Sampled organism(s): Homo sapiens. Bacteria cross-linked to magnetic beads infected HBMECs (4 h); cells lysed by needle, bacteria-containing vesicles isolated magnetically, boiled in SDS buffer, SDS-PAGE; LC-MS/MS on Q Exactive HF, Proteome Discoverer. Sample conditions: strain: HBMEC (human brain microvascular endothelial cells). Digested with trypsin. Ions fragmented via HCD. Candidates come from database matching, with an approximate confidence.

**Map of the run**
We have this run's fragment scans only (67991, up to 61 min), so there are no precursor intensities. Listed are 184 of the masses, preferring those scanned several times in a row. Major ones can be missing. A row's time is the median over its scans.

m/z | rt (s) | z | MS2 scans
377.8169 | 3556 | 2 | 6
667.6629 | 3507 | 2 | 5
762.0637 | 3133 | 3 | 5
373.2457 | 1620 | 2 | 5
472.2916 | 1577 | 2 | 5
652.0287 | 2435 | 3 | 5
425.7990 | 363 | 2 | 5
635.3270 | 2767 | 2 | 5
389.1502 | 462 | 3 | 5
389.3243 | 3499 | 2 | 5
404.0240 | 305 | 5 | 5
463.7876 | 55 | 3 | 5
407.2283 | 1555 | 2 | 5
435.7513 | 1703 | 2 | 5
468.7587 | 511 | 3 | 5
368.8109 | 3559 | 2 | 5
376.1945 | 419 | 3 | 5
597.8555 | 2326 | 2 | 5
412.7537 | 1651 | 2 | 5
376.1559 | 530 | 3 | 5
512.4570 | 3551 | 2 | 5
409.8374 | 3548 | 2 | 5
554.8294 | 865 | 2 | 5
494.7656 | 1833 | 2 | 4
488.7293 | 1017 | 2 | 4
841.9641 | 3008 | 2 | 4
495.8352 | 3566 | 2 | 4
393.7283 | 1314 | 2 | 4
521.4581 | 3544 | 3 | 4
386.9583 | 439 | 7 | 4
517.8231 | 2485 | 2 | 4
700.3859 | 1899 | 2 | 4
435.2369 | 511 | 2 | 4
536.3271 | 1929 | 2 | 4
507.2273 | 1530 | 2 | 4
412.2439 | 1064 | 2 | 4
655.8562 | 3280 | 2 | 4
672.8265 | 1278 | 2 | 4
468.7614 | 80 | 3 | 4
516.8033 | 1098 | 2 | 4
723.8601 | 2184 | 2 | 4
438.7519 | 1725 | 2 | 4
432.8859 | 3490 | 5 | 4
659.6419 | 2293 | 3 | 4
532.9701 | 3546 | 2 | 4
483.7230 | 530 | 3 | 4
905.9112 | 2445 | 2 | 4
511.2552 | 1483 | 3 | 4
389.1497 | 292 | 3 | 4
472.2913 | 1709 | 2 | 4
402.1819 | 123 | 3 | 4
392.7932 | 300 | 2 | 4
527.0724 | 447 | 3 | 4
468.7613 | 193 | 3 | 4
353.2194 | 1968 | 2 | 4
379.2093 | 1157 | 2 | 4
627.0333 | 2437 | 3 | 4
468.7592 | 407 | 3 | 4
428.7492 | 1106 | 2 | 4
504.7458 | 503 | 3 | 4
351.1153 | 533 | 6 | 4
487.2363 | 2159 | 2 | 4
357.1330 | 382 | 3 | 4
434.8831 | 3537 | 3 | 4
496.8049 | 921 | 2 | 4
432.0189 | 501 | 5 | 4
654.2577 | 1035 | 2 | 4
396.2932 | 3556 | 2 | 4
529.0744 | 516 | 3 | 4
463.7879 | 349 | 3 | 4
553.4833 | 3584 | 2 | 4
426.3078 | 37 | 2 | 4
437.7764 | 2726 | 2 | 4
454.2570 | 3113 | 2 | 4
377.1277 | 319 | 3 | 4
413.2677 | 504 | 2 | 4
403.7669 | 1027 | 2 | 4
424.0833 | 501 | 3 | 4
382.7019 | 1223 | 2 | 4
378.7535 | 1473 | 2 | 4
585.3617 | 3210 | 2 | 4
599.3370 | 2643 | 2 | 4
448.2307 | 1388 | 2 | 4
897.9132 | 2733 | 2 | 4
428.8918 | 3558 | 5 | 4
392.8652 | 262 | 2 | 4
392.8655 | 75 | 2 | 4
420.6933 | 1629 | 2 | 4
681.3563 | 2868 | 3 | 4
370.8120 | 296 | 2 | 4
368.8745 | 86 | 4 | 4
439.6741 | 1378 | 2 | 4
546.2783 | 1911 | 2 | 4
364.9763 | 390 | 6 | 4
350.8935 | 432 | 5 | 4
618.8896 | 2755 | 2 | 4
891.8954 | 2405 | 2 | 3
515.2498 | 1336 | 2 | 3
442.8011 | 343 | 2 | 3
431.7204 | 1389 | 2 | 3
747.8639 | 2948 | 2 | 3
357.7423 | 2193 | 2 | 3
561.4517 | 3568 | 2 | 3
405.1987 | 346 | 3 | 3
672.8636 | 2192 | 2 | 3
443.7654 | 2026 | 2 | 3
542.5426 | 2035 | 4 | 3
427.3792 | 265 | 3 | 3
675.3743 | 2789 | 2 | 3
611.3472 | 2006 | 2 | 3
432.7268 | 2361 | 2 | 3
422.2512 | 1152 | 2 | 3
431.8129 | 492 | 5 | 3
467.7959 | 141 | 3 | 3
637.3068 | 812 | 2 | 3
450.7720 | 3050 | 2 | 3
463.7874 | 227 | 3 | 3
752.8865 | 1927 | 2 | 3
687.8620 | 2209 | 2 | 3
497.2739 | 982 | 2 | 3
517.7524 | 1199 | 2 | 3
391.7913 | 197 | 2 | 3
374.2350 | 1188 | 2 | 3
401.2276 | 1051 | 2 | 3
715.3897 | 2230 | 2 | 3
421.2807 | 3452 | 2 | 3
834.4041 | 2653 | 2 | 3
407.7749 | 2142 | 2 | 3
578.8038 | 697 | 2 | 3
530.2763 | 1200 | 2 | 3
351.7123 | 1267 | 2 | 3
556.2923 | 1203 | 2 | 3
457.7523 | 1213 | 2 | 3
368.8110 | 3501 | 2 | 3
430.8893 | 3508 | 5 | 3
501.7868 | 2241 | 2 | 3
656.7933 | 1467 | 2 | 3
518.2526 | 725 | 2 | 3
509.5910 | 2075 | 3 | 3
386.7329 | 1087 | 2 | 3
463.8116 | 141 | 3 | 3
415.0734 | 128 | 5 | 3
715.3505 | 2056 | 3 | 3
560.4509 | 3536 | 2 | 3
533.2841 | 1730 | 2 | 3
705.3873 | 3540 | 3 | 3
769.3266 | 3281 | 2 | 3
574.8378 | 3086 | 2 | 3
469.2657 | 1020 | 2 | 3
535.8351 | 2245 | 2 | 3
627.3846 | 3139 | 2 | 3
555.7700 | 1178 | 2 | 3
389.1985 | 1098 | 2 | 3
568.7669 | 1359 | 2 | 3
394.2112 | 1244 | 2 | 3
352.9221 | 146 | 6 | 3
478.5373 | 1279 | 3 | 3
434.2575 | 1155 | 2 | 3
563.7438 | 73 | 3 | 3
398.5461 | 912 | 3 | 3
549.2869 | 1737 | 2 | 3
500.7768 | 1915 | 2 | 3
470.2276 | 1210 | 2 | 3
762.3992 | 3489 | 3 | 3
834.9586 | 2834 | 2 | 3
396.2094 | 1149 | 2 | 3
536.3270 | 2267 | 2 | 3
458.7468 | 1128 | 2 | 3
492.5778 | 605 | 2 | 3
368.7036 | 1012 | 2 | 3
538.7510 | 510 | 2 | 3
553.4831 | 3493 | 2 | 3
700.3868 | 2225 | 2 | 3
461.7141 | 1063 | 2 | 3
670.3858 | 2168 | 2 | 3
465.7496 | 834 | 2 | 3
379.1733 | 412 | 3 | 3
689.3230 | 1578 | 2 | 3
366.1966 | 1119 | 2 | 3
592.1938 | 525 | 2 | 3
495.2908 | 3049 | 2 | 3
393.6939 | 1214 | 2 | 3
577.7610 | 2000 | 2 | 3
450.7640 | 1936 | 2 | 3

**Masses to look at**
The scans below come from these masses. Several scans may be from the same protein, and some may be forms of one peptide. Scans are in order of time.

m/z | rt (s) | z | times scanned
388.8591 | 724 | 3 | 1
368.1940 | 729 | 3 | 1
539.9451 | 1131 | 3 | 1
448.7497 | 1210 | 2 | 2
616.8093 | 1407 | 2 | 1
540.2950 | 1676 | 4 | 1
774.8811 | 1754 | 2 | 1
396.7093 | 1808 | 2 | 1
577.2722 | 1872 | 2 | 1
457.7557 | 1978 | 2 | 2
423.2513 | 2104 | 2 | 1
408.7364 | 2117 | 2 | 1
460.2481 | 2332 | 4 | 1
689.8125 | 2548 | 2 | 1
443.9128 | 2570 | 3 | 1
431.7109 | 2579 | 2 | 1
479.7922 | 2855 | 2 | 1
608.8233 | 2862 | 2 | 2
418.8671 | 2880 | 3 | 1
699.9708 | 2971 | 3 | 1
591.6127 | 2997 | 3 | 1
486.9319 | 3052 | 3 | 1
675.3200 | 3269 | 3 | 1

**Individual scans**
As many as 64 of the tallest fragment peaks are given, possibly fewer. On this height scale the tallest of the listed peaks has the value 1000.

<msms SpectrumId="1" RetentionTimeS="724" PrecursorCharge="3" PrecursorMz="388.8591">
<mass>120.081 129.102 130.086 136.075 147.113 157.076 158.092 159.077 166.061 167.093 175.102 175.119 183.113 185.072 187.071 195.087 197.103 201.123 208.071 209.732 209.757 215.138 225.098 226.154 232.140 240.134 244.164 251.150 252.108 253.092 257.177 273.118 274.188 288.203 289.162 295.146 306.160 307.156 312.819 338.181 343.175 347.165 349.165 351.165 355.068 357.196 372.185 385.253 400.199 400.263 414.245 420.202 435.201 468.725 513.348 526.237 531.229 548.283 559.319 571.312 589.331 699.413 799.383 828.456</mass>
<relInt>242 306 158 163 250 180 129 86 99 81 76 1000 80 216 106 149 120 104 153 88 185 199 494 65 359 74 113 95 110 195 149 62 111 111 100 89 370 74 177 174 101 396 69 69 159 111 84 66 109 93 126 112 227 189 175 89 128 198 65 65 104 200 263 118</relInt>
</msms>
Fragment ions: y1-NH3 = 158.092, y1 = 175.119, a2 = 201.123, int(HGG) = 252.108, y2 = 306.160, y8(3+) = 312.819, a3 = 338.181, y5(2+) = 343.175, y7(2+) = 400.199, y3 = 435.201, y8(2+) = 468.725, y9(2+) = 526.237, y4 = 548.283, y7 = 799.383
Candidate: LDHGGHLEMR - confident
Protein: Solute carrier family 38 member 10 (SLC38A10, Q9HBR0)
Probably mixed in: SHLEGELRPK (3+, m/z 389.22): y1 = 147.113, b2 = 225.098, y2 = 244.164, y3 = 400.263, y4 = 513.348, y6 = 699.413, y7 = 828.456

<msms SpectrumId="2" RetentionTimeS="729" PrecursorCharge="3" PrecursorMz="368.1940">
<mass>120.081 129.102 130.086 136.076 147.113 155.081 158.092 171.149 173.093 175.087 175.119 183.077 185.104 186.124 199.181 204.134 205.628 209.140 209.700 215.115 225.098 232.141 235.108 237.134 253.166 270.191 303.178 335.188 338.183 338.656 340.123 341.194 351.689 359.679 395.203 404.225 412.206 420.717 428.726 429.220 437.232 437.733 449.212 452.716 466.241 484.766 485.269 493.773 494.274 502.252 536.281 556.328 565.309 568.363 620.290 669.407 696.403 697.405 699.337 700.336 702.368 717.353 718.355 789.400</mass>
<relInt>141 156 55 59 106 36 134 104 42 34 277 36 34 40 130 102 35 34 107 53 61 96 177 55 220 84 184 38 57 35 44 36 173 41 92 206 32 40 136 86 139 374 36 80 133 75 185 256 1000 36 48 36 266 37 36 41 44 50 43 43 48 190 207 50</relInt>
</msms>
Fragment ions: imm(Y) = 136.076, y1-NH3 = 158.092, a2 = 171.149, y1 = 175.119, y2 = 338.183, int(DSH) = 340.123, y5(2+) = 351.689, y6(2+) = 395.203, y3-NH3 = 449.212, y7(2+) = 452.716, y3 = 466.241, y8(2+) = 502.252, y4 = 565.309, y5 = 702.368, y6 = 789.400
Candidate: VVDSHVQYR - confident
Protein: Pre-mRNA-processing-splicing factor 8 (PRPF8, Q6P2Q9)

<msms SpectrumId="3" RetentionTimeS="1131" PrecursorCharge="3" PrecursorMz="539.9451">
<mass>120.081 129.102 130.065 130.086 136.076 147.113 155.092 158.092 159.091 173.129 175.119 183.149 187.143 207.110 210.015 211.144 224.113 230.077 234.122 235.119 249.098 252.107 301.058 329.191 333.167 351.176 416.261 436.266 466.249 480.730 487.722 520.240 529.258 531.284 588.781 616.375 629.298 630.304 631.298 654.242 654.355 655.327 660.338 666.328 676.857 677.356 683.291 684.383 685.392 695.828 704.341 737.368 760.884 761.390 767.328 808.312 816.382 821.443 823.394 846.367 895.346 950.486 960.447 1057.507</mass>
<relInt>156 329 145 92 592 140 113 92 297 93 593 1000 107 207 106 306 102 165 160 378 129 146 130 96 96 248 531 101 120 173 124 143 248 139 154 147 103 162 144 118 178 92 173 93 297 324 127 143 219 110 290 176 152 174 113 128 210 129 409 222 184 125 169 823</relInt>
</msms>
Fragment ions: imm(Y) = 136.076, y1-NH3 = 158.092, y1 = 175.119, a2 = 183.149, b2 = 211.144, int(NH-CO) = 224.113, int(HP) = 235.119, int(NH) = 252.107, int(VNH) = 351.176, y4 = 416.261, y8(2+) = 480.730, y9(2+) = 529.258, y5 = 531.284, y10-H2O(2+) = 588.781, y6 = 660.338, y12-NH3(2+) = 695.828, y12(2+) = 704.341, y13(2+) = 760.884, y13(2+) iso1 = 761.390, y7 = 823.394, y8 = 960.447, y9 = 1057.507
Candidate: PIVNHPHYEDAGLR - confident
Protein: Protein C-mannosyl-transferase DPY19L1 (DPY19L1, Q2PZI1)

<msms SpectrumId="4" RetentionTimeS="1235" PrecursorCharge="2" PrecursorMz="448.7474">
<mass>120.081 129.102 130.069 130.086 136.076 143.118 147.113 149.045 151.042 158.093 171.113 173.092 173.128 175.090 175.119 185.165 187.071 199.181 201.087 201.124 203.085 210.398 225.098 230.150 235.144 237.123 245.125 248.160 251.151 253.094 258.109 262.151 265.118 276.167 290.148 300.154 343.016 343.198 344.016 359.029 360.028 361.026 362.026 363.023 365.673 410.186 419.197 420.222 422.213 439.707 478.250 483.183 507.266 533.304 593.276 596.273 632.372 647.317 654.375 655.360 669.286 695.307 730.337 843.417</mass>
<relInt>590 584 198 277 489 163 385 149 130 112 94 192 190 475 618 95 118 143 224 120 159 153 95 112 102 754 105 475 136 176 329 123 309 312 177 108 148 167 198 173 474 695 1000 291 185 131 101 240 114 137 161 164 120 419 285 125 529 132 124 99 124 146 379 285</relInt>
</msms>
Fragment ions: imm(Y) = 136.076, y1-NH3 = 158.093, y1 = 175.119, a2 = 237.123, y2-NH3 = 245.125, y2 = 262.151, b2 = 265.118, y4 = 420.222, y5 = 533.304, y6 = 632.372
Candidate: TYVISASR - confident
Protein: Kinesin-like protein KIF14 (KIF14, Q15058)

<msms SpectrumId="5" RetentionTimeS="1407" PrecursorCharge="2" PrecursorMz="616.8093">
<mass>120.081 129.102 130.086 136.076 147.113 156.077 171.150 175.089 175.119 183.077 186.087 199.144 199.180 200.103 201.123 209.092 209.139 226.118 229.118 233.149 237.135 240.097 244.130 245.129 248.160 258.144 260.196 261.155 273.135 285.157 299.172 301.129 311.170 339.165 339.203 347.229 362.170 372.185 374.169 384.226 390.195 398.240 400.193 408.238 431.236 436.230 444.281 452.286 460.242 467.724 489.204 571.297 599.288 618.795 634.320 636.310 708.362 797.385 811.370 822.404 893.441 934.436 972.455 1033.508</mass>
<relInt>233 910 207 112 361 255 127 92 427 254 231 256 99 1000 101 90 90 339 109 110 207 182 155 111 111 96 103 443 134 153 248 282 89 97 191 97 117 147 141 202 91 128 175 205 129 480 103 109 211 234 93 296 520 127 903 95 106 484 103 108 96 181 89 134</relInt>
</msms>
Fragment ions: imm(F) = 120.081, y1-H2O = 129.102, y1-NH3 = 130.086, imm(Y) = 136.076, y1 = 147.113, b2-NH3 = 183.077, b2 = 200.103, int(VH-CO) = 209.139, int(VH) = 237.135, y2-NH3 = 244.130, int(PF) = 245.129, y2 = 261.155, int(HY-CO) = 273.135, b3 = 299.172, int(HY) = 301.129, y3-H2O = 372.185, int(PFE) = 374.169, y3 = 390.195, a4 = 408.238, b4 = 436.230, y7(2+) = 467.724, a5 = 571.297, b5 = 599.288, y5 = 634.320, y6 = 797.385, y7 = 934.436, b8 = 972.455, y8 = 1033.508
Candidate: AQVHYPFENK - confident
Protein: Isoleucine--tRNA ligase, cytoplasmic (IARS1, P41252)

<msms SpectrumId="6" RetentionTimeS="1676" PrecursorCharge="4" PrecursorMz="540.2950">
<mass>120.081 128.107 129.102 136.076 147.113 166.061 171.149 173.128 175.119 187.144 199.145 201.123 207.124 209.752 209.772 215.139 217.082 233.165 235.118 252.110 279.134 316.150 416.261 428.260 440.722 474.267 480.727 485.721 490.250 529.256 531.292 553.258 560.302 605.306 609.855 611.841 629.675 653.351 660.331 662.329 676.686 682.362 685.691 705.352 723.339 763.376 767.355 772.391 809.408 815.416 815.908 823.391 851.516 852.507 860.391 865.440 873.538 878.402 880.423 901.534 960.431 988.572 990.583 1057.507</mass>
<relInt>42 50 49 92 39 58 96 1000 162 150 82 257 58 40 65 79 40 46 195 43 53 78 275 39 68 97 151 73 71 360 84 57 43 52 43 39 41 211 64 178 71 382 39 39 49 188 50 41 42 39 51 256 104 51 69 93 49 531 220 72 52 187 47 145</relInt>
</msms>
Against scan 3, the neutral mass is about 540.34 Da heavier. Recurring here: scan 3's y1, y4, y5, y6, y7, y8(2+), y9 and y9(2+).
Fragment ions: imm(Y) = 136.076, a2 = 173.128, y1 = 175.119, b2 = 201.123, int(HP-CO) = 207.124, int(HP) = 235.118, int(NH) = 252.110, y4 = 416.261, int(SALR) = 428.260, y8(2+) = 480.727, y9(2+) = 529.256, y5 = 531.292, y16(3+) = 629.675, y17(3+) = 653.351, y6 = 660.331, y18(3+) = 682.362, y14(2+) = 809.408, y7 = 823.391, y9 = 1057.507
Candidate: LSALRPIVNHPHYEDAGLR - confident
Protein: Protein C-mannosyl-transferase DPY19L1 (DPY19L1, Q2PZI1)

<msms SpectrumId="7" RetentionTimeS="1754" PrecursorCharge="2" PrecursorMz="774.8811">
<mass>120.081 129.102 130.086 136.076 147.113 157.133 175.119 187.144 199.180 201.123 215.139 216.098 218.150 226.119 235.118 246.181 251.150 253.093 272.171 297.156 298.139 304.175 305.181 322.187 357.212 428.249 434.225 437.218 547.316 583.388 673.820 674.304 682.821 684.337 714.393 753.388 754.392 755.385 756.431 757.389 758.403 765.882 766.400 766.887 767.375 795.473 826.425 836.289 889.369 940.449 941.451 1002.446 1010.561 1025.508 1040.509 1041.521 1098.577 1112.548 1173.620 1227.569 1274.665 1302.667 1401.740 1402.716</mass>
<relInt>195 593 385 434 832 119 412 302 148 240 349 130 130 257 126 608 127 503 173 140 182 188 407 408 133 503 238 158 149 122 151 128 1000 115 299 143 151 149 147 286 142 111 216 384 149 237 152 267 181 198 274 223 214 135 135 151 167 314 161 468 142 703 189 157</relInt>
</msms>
Fragment ions: y1-H2O = 129.102, y1-NH3 = 130.086, imm(Y) = 136.076, y1 = 147.113, a2 = 157.133, y2-NH3 = 201.123, y2 = 218.150, b3-H2O = 304.175, y3 = 305.181, b3 = 322.187, y4 = 434.225, b4 = 437.218, y12-H2O(2+) = 673.820, y12-NH3(2+) = 674.304, y12(2+) = 682.821, p-H2O(2+) = 765.882, b8 = 889.369, b9 = 1002.446, y9 = 1025.508, y10 = 1112.548, y11 = 1227.569
Candidate: ALHDSSDYLLESAK - confident
Protein: Ceramide synthase 2 (CERS2, Q96G23)

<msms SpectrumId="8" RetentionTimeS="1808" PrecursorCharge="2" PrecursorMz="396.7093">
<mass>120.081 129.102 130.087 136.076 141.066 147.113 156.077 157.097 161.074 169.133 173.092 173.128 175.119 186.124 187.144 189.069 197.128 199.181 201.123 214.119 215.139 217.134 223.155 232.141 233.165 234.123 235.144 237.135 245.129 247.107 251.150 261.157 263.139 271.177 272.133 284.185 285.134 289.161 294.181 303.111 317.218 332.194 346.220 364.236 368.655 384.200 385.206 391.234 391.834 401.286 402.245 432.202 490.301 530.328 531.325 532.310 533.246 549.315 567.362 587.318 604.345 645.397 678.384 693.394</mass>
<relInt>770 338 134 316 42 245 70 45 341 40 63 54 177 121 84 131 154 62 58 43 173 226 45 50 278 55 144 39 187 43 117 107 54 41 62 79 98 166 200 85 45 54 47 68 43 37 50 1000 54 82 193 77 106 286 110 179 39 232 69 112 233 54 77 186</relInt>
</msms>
Fragment ions: imm(F) = 120.081, y1-H2O = 129.102, y1-NH3 = 130.087, y1 = 147.113, a2 = 161.074, b2 = 189.069, y2 = 294.181, b3 = 303.111, y3 = 391.234, y4 = 490.301, y5-NH3 = 587.318, y5 = 604.345
Candidate: GMNVPFK - confident
Protein: Ragulator complex protein LAMTOR4 (LAMTOR4, Q0VGL1)

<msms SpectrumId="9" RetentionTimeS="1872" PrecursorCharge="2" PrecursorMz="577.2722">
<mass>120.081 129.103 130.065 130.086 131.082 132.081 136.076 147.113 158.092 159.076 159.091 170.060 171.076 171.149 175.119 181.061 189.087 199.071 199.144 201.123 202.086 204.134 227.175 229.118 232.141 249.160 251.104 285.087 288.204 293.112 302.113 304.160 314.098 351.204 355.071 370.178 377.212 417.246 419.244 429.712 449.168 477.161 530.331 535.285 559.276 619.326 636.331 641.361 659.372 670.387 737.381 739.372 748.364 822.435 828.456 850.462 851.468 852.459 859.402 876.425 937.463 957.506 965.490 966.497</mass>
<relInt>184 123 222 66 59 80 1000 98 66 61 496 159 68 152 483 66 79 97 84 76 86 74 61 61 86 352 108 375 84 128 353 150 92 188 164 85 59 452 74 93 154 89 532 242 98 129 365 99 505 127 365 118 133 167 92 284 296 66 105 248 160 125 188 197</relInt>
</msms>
Fragment ions: imm(Y) = 136.076, y1-NH3 = 158.092, y1 = 175.119, a2 = 189.087, b2-H2O = 199.071, y2 = 304.160, b3-H2O = 314.098, y3 = 417.246, b4-H2O = 477.161, y4 = 530.331, y5-H2O = 641.361, y5 = 659.372, y6 = 822.435, y7 = 937.463
Candidate: ESDYEILER - confident
Protein: Isoleucine--tRNA ligase, cytoplasmic (IARS1, P41252)

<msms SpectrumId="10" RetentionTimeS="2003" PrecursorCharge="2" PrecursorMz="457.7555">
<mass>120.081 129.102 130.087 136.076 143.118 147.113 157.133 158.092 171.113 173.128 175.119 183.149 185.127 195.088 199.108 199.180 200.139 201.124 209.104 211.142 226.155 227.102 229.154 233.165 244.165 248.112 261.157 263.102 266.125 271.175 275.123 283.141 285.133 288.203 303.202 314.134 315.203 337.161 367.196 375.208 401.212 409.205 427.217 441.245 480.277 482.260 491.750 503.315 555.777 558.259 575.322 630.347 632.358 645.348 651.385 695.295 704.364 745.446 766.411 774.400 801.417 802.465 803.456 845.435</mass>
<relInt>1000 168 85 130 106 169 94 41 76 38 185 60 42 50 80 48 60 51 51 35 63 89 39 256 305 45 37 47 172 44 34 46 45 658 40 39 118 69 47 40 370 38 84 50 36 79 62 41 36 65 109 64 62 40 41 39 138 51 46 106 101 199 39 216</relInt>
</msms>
Fragment ions: y1-H2O = 129.102, y1-NH3 = 130.087, y1 = 147.113, a2 = 183.149, b2 = 211.142, y2-H2O = 226.155, y2 = 244.165, int(PES) = 314.134, y3 = 375.208, y7(2+) = 401.212, b4-H2O = 409.205, b4 = 427.217, int(PESLM) = 558.259, y5 = 575.322, y6 = 704.364, y7 = 801.417
Candidate: LPESLMPK - confident
Protein: RalBP1-associated Eps domain-containing protein 1 (REPS1, Q96D71)

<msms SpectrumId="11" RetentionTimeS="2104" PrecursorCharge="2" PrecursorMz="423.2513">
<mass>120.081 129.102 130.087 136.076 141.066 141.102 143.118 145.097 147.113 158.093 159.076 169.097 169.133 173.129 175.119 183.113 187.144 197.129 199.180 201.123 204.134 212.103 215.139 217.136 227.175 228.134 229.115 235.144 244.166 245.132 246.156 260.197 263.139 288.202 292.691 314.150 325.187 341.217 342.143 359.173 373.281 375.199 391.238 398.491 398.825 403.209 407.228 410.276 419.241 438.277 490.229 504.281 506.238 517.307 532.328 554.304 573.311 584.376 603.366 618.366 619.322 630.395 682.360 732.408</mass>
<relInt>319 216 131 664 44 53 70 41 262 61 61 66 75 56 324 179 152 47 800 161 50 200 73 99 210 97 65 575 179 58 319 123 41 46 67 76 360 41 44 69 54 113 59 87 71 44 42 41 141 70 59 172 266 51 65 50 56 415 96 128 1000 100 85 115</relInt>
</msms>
Fragment ions: y1-NH3 = 158.093, y1 = 175.119, a2 = 199.180, b2 = 227.175, y2 = 246.156, y3 = 375.199, y4 = 506.238, y5 = 619.322, y6 = 732.408
Candidate: LILMEAR - confident
Protein: Isoleucine--tRNA ligase, cytoplasmic (IARS1, P41252) (or a close relative)

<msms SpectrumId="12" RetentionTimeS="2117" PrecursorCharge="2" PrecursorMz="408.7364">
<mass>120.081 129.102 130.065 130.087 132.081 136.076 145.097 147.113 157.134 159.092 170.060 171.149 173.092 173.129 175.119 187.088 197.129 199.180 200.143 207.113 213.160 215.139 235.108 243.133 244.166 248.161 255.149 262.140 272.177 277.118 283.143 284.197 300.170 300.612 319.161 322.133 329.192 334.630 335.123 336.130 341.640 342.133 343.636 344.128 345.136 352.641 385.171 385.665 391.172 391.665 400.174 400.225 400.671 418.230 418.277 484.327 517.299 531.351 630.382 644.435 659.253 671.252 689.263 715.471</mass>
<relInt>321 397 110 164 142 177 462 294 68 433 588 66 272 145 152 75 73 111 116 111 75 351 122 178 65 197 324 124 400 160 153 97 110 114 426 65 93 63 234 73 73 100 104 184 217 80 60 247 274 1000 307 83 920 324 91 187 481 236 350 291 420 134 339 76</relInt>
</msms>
Fragment ions: y1-H2O = 129.102, y1-NH3 = 130.087, y1 = 147.113, imm(W) = 159.092, a2 = 272.177, b2 = 300.170, p-NH3(2+) = 400.225, y5 = 517.299, y6 = 630.382
Candidate: WLADALK - tentative
Protein: Ras-related protein Rab-34 (RAB34, Q9BZG1), if the peptide is right

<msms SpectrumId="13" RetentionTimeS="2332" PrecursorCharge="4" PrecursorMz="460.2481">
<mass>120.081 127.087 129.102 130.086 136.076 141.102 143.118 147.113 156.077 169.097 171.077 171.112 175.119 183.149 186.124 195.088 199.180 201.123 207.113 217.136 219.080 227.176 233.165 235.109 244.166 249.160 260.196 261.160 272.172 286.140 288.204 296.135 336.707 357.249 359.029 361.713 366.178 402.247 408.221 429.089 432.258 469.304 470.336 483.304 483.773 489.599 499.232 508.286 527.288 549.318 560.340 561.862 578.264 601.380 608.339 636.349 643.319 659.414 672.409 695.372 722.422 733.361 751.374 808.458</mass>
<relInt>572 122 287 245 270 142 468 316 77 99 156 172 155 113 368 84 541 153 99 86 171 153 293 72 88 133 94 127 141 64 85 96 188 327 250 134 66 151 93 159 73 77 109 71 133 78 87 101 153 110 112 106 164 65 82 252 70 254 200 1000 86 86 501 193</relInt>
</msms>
Fragment ions: imm(F) = 120.081, y1-H2O = 129.102, y1-NH3 = 130.086, imm(Y) = 136.076, y1 = 147.113, a2 = 186.124, y2 = 260.196, int(TGH) = 296.135, y3 = 357.249, y6(2+) = 361.713, int(HDI) = 366.178, y4 = 470.336, y8(2+) = 483.773, y12(3+) = 489.599, y9(2+) = 527.288, y6 = 722.422
Candidate: NVTGHYISPFHDIPLK - confident
Protein: Inorganic pyrophosphatase 2, mitochondrial (PPA2, Q9H2U2)

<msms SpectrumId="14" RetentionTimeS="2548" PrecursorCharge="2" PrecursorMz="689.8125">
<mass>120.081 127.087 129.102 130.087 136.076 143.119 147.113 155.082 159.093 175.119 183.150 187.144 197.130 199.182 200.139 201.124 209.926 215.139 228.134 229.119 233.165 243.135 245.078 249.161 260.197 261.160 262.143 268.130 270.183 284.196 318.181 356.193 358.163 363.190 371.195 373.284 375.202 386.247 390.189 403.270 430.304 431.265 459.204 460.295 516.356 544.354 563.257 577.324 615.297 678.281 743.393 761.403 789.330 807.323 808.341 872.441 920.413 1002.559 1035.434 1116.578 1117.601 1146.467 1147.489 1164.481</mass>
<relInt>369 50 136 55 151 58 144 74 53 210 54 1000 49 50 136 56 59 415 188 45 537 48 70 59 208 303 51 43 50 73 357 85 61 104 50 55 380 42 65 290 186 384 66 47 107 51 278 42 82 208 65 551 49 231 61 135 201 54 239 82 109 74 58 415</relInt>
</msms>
Fragment ions: imm(W) = 159.093, y1 = 175.119, a2 = 187.144, b2-H2O = 197.130, b2 = 215.139, int(LED) = 358.163, b4 = 459.204, y4 = 563.257, y5 = 678.281, y6 = 807.323, y7 = 920.413, y8 = 1035.434, y9-H2O = 1146.467, y9 = 1164.481
Candidate: TLEDLEDSWDR - confident
Protein: Pre-mRNA-processing-splicing factor 8 (PRPF8, Q6P2Q9)

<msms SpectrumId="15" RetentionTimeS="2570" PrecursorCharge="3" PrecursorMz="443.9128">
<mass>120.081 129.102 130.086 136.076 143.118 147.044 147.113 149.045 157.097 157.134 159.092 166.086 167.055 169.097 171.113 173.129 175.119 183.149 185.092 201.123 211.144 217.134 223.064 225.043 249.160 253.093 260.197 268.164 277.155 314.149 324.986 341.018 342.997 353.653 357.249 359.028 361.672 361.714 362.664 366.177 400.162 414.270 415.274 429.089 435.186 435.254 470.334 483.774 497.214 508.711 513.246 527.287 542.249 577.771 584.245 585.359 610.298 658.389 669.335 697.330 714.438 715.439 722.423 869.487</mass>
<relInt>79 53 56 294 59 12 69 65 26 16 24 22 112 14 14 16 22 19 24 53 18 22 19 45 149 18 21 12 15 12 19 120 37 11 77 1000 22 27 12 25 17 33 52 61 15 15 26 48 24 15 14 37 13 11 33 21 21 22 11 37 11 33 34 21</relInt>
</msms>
Compared with scan 13, this peptide measures about 508.25 Da lighter. Recurring here: scan 13's y1, y2, y3, y4, y6, y6(2+), y8(2+) and y9(2+).
Fragment ions: imm(F) = 120.081, y1-H2O = 129.102, y1-NH3 = 130.086, imm(Y) = 136.076, y1 = 147.113, a2 = 249.160, y2 = 260.197, b2 = 277.155, y3 = 357.249, y6(2+) = 361.714, int(HDI) = 366.177, int(FHD) = 400.162, y4 = 470.334, y8(2+) = 483.774, int(PFHD) = 497.214, int(FHDI) = 513.246, y9(2+) = 527.287, y5 = 585.359, int(PFHDI) = 610.298, y6 = 722.423, y7 = 869.487
Candidate: YISPFHDIPLK - confident
Protein: Inorganic pyrophosphatase 2, mitochondrial (PPA2, Q9H2U2)

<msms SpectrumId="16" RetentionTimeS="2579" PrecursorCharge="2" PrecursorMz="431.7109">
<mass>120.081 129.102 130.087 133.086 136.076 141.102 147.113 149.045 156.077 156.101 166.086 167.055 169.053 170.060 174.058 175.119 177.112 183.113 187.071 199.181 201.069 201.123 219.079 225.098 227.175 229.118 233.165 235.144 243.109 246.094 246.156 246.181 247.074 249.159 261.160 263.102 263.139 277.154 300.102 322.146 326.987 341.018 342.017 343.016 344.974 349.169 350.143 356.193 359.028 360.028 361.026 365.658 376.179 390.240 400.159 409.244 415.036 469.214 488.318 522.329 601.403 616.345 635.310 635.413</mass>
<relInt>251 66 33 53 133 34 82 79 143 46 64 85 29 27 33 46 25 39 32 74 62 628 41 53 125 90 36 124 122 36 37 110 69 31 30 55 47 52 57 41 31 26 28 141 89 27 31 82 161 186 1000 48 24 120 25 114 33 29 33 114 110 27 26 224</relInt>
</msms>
Fragment ions: imm(F) = 120.081, y1 = 156.077, a2 = 219.079, y2-H2O = 225.098, y4(2+) = 235.144, y2 = 243.109, b2 = 247.074, y3 = 356.193, y5 = 616.345
Candidate: MDFILSH - leaning
Protein: UDP-glucose:glycoprotein glucosyltransferase 1 (UGGT1, Q9NYU2), if the peptide is right

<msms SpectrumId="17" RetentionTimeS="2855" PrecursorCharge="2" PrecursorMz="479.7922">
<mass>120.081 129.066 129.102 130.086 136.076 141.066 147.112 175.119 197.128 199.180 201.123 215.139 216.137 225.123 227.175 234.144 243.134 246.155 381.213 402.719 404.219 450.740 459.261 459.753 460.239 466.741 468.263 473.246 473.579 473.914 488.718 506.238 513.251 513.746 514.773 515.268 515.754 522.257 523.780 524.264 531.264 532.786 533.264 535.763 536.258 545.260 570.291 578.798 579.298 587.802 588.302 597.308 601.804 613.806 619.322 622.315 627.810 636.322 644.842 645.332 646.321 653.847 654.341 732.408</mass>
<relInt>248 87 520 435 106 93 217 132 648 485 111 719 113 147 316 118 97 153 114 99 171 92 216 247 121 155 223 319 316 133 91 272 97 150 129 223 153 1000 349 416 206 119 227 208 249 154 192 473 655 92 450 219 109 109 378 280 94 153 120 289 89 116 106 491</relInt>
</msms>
Relative to scan 11, the neutral mass is about 113.08 Da heavier. Shared peaks include scan 11's b2, y1, y2, y4, y5 and y6.
Fragment ions: y1 = 175.119, a2 = 199.180, b2 = 227.175, y2 = 246.155, y4 = 506.238, y5 = 619.322, y6 = 732.408
Candidate: LLILMEAR - fairly confident
Protein: Isoleucine--tRNA ligase, cytoplasmic (IARS1, P41252)

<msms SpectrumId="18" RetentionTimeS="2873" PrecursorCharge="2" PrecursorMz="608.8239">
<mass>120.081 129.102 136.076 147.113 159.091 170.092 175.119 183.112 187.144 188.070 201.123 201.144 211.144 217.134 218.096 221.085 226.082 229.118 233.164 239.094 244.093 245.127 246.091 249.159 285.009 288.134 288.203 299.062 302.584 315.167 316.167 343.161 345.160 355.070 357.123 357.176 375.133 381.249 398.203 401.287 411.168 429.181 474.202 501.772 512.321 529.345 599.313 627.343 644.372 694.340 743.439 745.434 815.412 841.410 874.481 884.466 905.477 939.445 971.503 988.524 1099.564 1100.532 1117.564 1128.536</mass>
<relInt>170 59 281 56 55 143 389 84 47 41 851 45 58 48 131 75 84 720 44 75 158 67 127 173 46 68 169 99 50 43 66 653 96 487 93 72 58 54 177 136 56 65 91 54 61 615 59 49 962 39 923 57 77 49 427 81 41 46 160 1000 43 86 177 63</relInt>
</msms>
Fragment ions: y1 = 175.119, a2 = 201.123, int(NM-CO) = 218.096, int(EN-H2O) = 226.082, b2 = 229.118, int(EN) = 244.093, int(NM) = 246.091, y2 = 288.203, a3 = 315.167, b3 = 343.161, int(NMV) = 345.160, int(ENM-H2O) = 357.123, int(DQL) = 357.176, int(ENM) = 375.133, y3 = 401.287, b4 = 474.202, y4-NH3 = 512.321, y4 = 529.345, y5-NH3 = 627.343, y5 = 644.372, y6 = 743.439, y7 = 874.481, y8-NH3 = 971.503, y8 = 988.524, y9-H2O = 1099.564, y9-NH3 = 1100.532, y9 = 1117.564
Candidate: VENMVDQLLR - confident
Protein: Isoleucine--tRNA ligase, cytoplasmic (IARS1, P41252)

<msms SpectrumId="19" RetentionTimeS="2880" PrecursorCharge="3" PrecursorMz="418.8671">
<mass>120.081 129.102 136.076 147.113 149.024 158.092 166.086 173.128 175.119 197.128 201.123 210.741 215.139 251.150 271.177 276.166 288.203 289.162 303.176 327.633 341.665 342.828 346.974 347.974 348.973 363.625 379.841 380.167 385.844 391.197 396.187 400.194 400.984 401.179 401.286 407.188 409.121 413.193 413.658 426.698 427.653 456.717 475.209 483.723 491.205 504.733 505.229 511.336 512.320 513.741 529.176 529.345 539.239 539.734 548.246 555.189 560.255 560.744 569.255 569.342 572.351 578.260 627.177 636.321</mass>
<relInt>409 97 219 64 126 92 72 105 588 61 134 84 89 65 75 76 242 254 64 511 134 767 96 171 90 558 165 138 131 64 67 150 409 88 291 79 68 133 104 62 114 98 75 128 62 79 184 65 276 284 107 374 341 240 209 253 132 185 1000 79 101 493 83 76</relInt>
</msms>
Relative to scan 18, the neutral mass is about 37.95 Da heavier. The peaks in common include scan 18's y1, y2, y3 and y4.
Fragment ions: y1-NH3 = 158.092, y1 = 175.119, a2 = 201.123, y2-NH3 = 271.177, y2 = 288.203, y5(2+) = 341.665, y8(3+) = 342.828, y9(3+) = 385.844, y6(2+) = 391.197, y3 = 401.286, p-NH3(3+) = 413.193, y7(2+) = 456.717, y8-H2O(2+) = 504.733, y8-NH3(2+) = 505.229, y4-H2O = 511.336, y4-NH3 = 512.320, y8(2+) = 513.741, y4 = 529.345, y9-H2O(2+) = 569.255, y9(2+) = 578.260
Candidate: VENMVDQLLR plus a calcium ion in place of two protons (+37.947 Da), site not determined - fairly confident
Protein: Isoleucine--tRNA ligase, cytoplasmic (IARS1, P41252)

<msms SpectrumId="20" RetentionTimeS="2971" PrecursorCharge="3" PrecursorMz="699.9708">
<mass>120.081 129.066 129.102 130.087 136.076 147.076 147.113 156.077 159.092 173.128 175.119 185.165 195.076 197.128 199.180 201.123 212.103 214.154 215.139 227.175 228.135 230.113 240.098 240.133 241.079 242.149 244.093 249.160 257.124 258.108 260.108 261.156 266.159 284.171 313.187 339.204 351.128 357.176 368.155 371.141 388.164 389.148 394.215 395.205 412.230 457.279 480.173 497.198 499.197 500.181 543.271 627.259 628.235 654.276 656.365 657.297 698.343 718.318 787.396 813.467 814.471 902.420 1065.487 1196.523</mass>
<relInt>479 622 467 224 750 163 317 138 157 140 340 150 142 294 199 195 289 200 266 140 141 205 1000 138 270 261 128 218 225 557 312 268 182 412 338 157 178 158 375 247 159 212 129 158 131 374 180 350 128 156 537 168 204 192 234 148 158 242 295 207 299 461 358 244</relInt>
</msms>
Fragment ions: y1-H2O = 129.102, y1-NH3 = 130.087, imm(Y) = 136.076, y1 = 147.113, a2 = 230.113, b2-H2O = 240.098, b2-NH3 = 241.079, int(QQ) = 257.124, b2 = 258.108, int(MQ) = 260.108, y2-H2O = 266.159, y2 = 284.171, b3-H2O = 368.155, int(QEM-H2O) = 371.141, int(MQQ) = 388.164, int(QEM) = 389.148, y3-NH3 = 395.205, y3 = 412.230, b4-H2O = 497.198, y4 = 543.271, b5-H2O = 628.235, y10-NH3(2+) = 654.276, y11-NH3(2+) = 718.318, y6 = 787.396, y7 = 902.420, y8 = 1065.487, y9 = 1196.523
Candidate: EQQEMQQMYDMIMQHK - confident
Protein: SURP and G-patch domain-containing protein 1 (SUGP1, Q8IWZ8)

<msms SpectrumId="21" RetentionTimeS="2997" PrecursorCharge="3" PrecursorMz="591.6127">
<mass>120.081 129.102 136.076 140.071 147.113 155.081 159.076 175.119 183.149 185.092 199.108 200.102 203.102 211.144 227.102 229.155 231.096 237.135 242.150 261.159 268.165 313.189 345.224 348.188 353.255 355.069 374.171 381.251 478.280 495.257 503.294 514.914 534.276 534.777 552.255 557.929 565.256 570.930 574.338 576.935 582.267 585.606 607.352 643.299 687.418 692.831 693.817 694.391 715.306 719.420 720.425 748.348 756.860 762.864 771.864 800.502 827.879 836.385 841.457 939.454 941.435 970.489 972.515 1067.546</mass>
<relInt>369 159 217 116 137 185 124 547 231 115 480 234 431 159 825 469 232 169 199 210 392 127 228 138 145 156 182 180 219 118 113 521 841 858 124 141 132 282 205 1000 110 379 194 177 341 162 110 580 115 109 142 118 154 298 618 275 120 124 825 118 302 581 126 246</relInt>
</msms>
Fragment ions: y1 = 175.119, a2 = 203.102, b2 = 231.096, y3 = 345.224, y14(3+) = 514.914, y15(3+) = 557.929, p-H2O(3+) = 585.606, y11(2+) = 643.299, y12(2+) = 692.831, y14-H2O(2+) = 762.864, y14(2+) = 771.864, y15-NH3(2+) = 827.879, y15(2+) = 836.385, y8 = 939.454
Candidate: TESAVSQMQSVIELGR with a calcium ion in place of two protons (+37.947 Da); the site is not settled - tentative
Protein: Isoleucine--tRNA ligase, cytoplasmic (IARS1, P41252), if the peptide is right

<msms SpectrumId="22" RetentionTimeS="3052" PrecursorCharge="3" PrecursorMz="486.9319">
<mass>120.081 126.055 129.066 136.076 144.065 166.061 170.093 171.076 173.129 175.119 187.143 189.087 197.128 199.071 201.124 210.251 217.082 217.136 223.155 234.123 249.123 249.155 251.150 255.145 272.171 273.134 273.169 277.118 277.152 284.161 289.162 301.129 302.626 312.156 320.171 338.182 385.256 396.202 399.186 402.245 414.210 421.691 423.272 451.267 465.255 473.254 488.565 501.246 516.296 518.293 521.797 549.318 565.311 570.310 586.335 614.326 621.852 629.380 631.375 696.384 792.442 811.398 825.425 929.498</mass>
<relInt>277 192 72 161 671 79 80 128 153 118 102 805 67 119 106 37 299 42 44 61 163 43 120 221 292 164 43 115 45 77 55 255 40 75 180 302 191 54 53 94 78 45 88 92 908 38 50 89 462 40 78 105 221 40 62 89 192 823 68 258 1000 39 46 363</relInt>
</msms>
Fragment ions: imm(Y) = 136.076, int(LS-CO) = 173.129, y1 = 175.119, a2 = 189.087, b2-H2O = 199.071, int(LS) = 201.124, b2 = 217.082, int(IH-CO) = 223.155, int(IH) = 251.150, y2-NH3 = 255.145, y2 = 272.171, int(HY-CO) = 273.134, int(YL) = 277.152, int(HY) = 301.129, b3-H2O = 312.156, int(SIH-H2O) = 320.171, int(SIH) = 338.182, y3 = 385.256, b4-H2O = 399.186, int(IHY) = 414.210, int(LSIH) = 451.267, y7(2+) = 465.255, int(SIHY) = 501.246, y4 = 516.296, y8(2+) = 521.797, y9(2+) = 565.311, y10(2+) = 621.852, y5 = 629.380, y6 = 792.442, y7 = 929.498
Candidate: DTLSIHYLMLPR - confident
Protein: Isoleucine--tRNA ligase, cytoplasmic (IARS1, P41252)

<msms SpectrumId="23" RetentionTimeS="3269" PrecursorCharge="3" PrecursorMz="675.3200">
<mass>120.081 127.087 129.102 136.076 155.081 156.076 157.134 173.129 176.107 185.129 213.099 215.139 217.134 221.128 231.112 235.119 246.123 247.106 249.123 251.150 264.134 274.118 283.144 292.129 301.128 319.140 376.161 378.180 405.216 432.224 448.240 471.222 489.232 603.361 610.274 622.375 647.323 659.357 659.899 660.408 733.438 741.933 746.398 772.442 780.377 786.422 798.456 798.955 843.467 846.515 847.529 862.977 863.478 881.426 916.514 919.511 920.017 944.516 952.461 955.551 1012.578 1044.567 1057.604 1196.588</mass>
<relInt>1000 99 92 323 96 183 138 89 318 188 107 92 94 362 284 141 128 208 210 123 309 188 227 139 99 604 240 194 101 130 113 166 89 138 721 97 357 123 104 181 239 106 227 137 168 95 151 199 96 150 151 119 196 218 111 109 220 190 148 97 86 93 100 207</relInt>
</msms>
Fragment ions: imm(F) = 120.081, imm(Y) = 136.076, y1 = 156.076, y2 = 213.099, a2 = 221.128, b2-H2O = 231.112, b2 = 249.123, y3 = 376.161, b3-H2O = 378.180, y5 = 610.274, y12(2+) = 647.323, y7 = 780.377, y8 = 881.426, y9 = 952.461, y11 = 1196.588
Candidate: FTFYDGPPFATGLPHYGH - confident
Protein: Isoleucine--tRNA ligase, cytoplasmic (IARS1, P41252)

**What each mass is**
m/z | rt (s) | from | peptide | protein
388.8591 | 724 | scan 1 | LDHGGHLEMR | SLC38A10
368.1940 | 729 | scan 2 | VVDSHVQYR | PRPF8
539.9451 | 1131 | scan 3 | PIVNHPHYEDAGLR | DPY19L1
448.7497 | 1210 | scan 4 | TYVISASR | KIF14
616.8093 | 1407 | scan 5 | AQVHYPFENK | IARS1
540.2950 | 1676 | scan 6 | LSALRPIVNHPHYEDAGLR | DPY19L1
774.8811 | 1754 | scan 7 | ALHDSSDYLLESAK | CERS2
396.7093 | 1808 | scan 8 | GMNVPFK | LAMTOR4
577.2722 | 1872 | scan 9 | ESDYEILER | IARS1
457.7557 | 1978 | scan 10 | LPESLMPK | REPS1
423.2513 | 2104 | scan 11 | LILMEAR | IARS1 (or a close relative)
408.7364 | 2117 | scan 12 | WLADALK (uncertain) | RAB34, if the peptide is right
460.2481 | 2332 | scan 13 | NVTGHYISPFHDIPLK | PPA2
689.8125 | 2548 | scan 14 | TLEDLEDSWDR | PRPF8
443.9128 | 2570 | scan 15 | YISPFHDIPLK | PPA2
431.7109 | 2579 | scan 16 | MDFILSH (uncertain) | UGGT1, if the peptide is right
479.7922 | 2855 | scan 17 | LLILMEAR | IARS1
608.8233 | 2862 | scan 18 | VENMVDQLLR | IARS1
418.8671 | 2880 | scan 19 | VENMVDQLLR, carrying a calcium ion in place of two protons (+37.947 Da) at an undetermined site | IARS1
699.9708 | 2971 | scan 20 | EQQEMQQMYDMIMQHK | SUGP1
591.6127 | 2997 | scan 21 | TESAVSQMQSVIELGR with a calcium ion in place of two protons (+37.947 Da) (unlocalised) (only a guess) | IARS1, if the peptide is right
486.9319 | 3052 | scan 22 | DTLSIHYLMLPR | IARS1
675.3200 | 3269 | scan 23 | FTFYDGPPFATGLPHYGH | IARS1

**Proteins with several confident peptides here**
- Scans 2 and 14: 2 peptides of Pre-mRNA-processing-splicing factor 8 (PRPF8, Q6P2Q9). These scans cover residues 557-565 and 1404-1414 of its 2335 residues.
- Scans 3 and 6: 2 peptides of Protein C-mannosyl-transferase DPY19L1 (DPY19L1, Q2PZI1). These scans cover residues 564-582 of its 675 residues.
- Scans 5, 9, 11, 17, 18, 19, 22 and 23: 7 peptides of Isoleucine--tRNA ligase, cytoplasmic (IARS1, P41252). These scans cover residues 41-58, 255-262, 270-278, 419-428, 536-545 and 797-808 of its 1262 residues. 1 of the peptides could also come from a close relative. Scan 21 may belong here too.
- Scans 13 and 15: 2 peptides of Inorganic pyrophosphatase 2, mitochondrial (PPA2, Q9H2U2). These scans cover residues 54-69 of its 334 residues.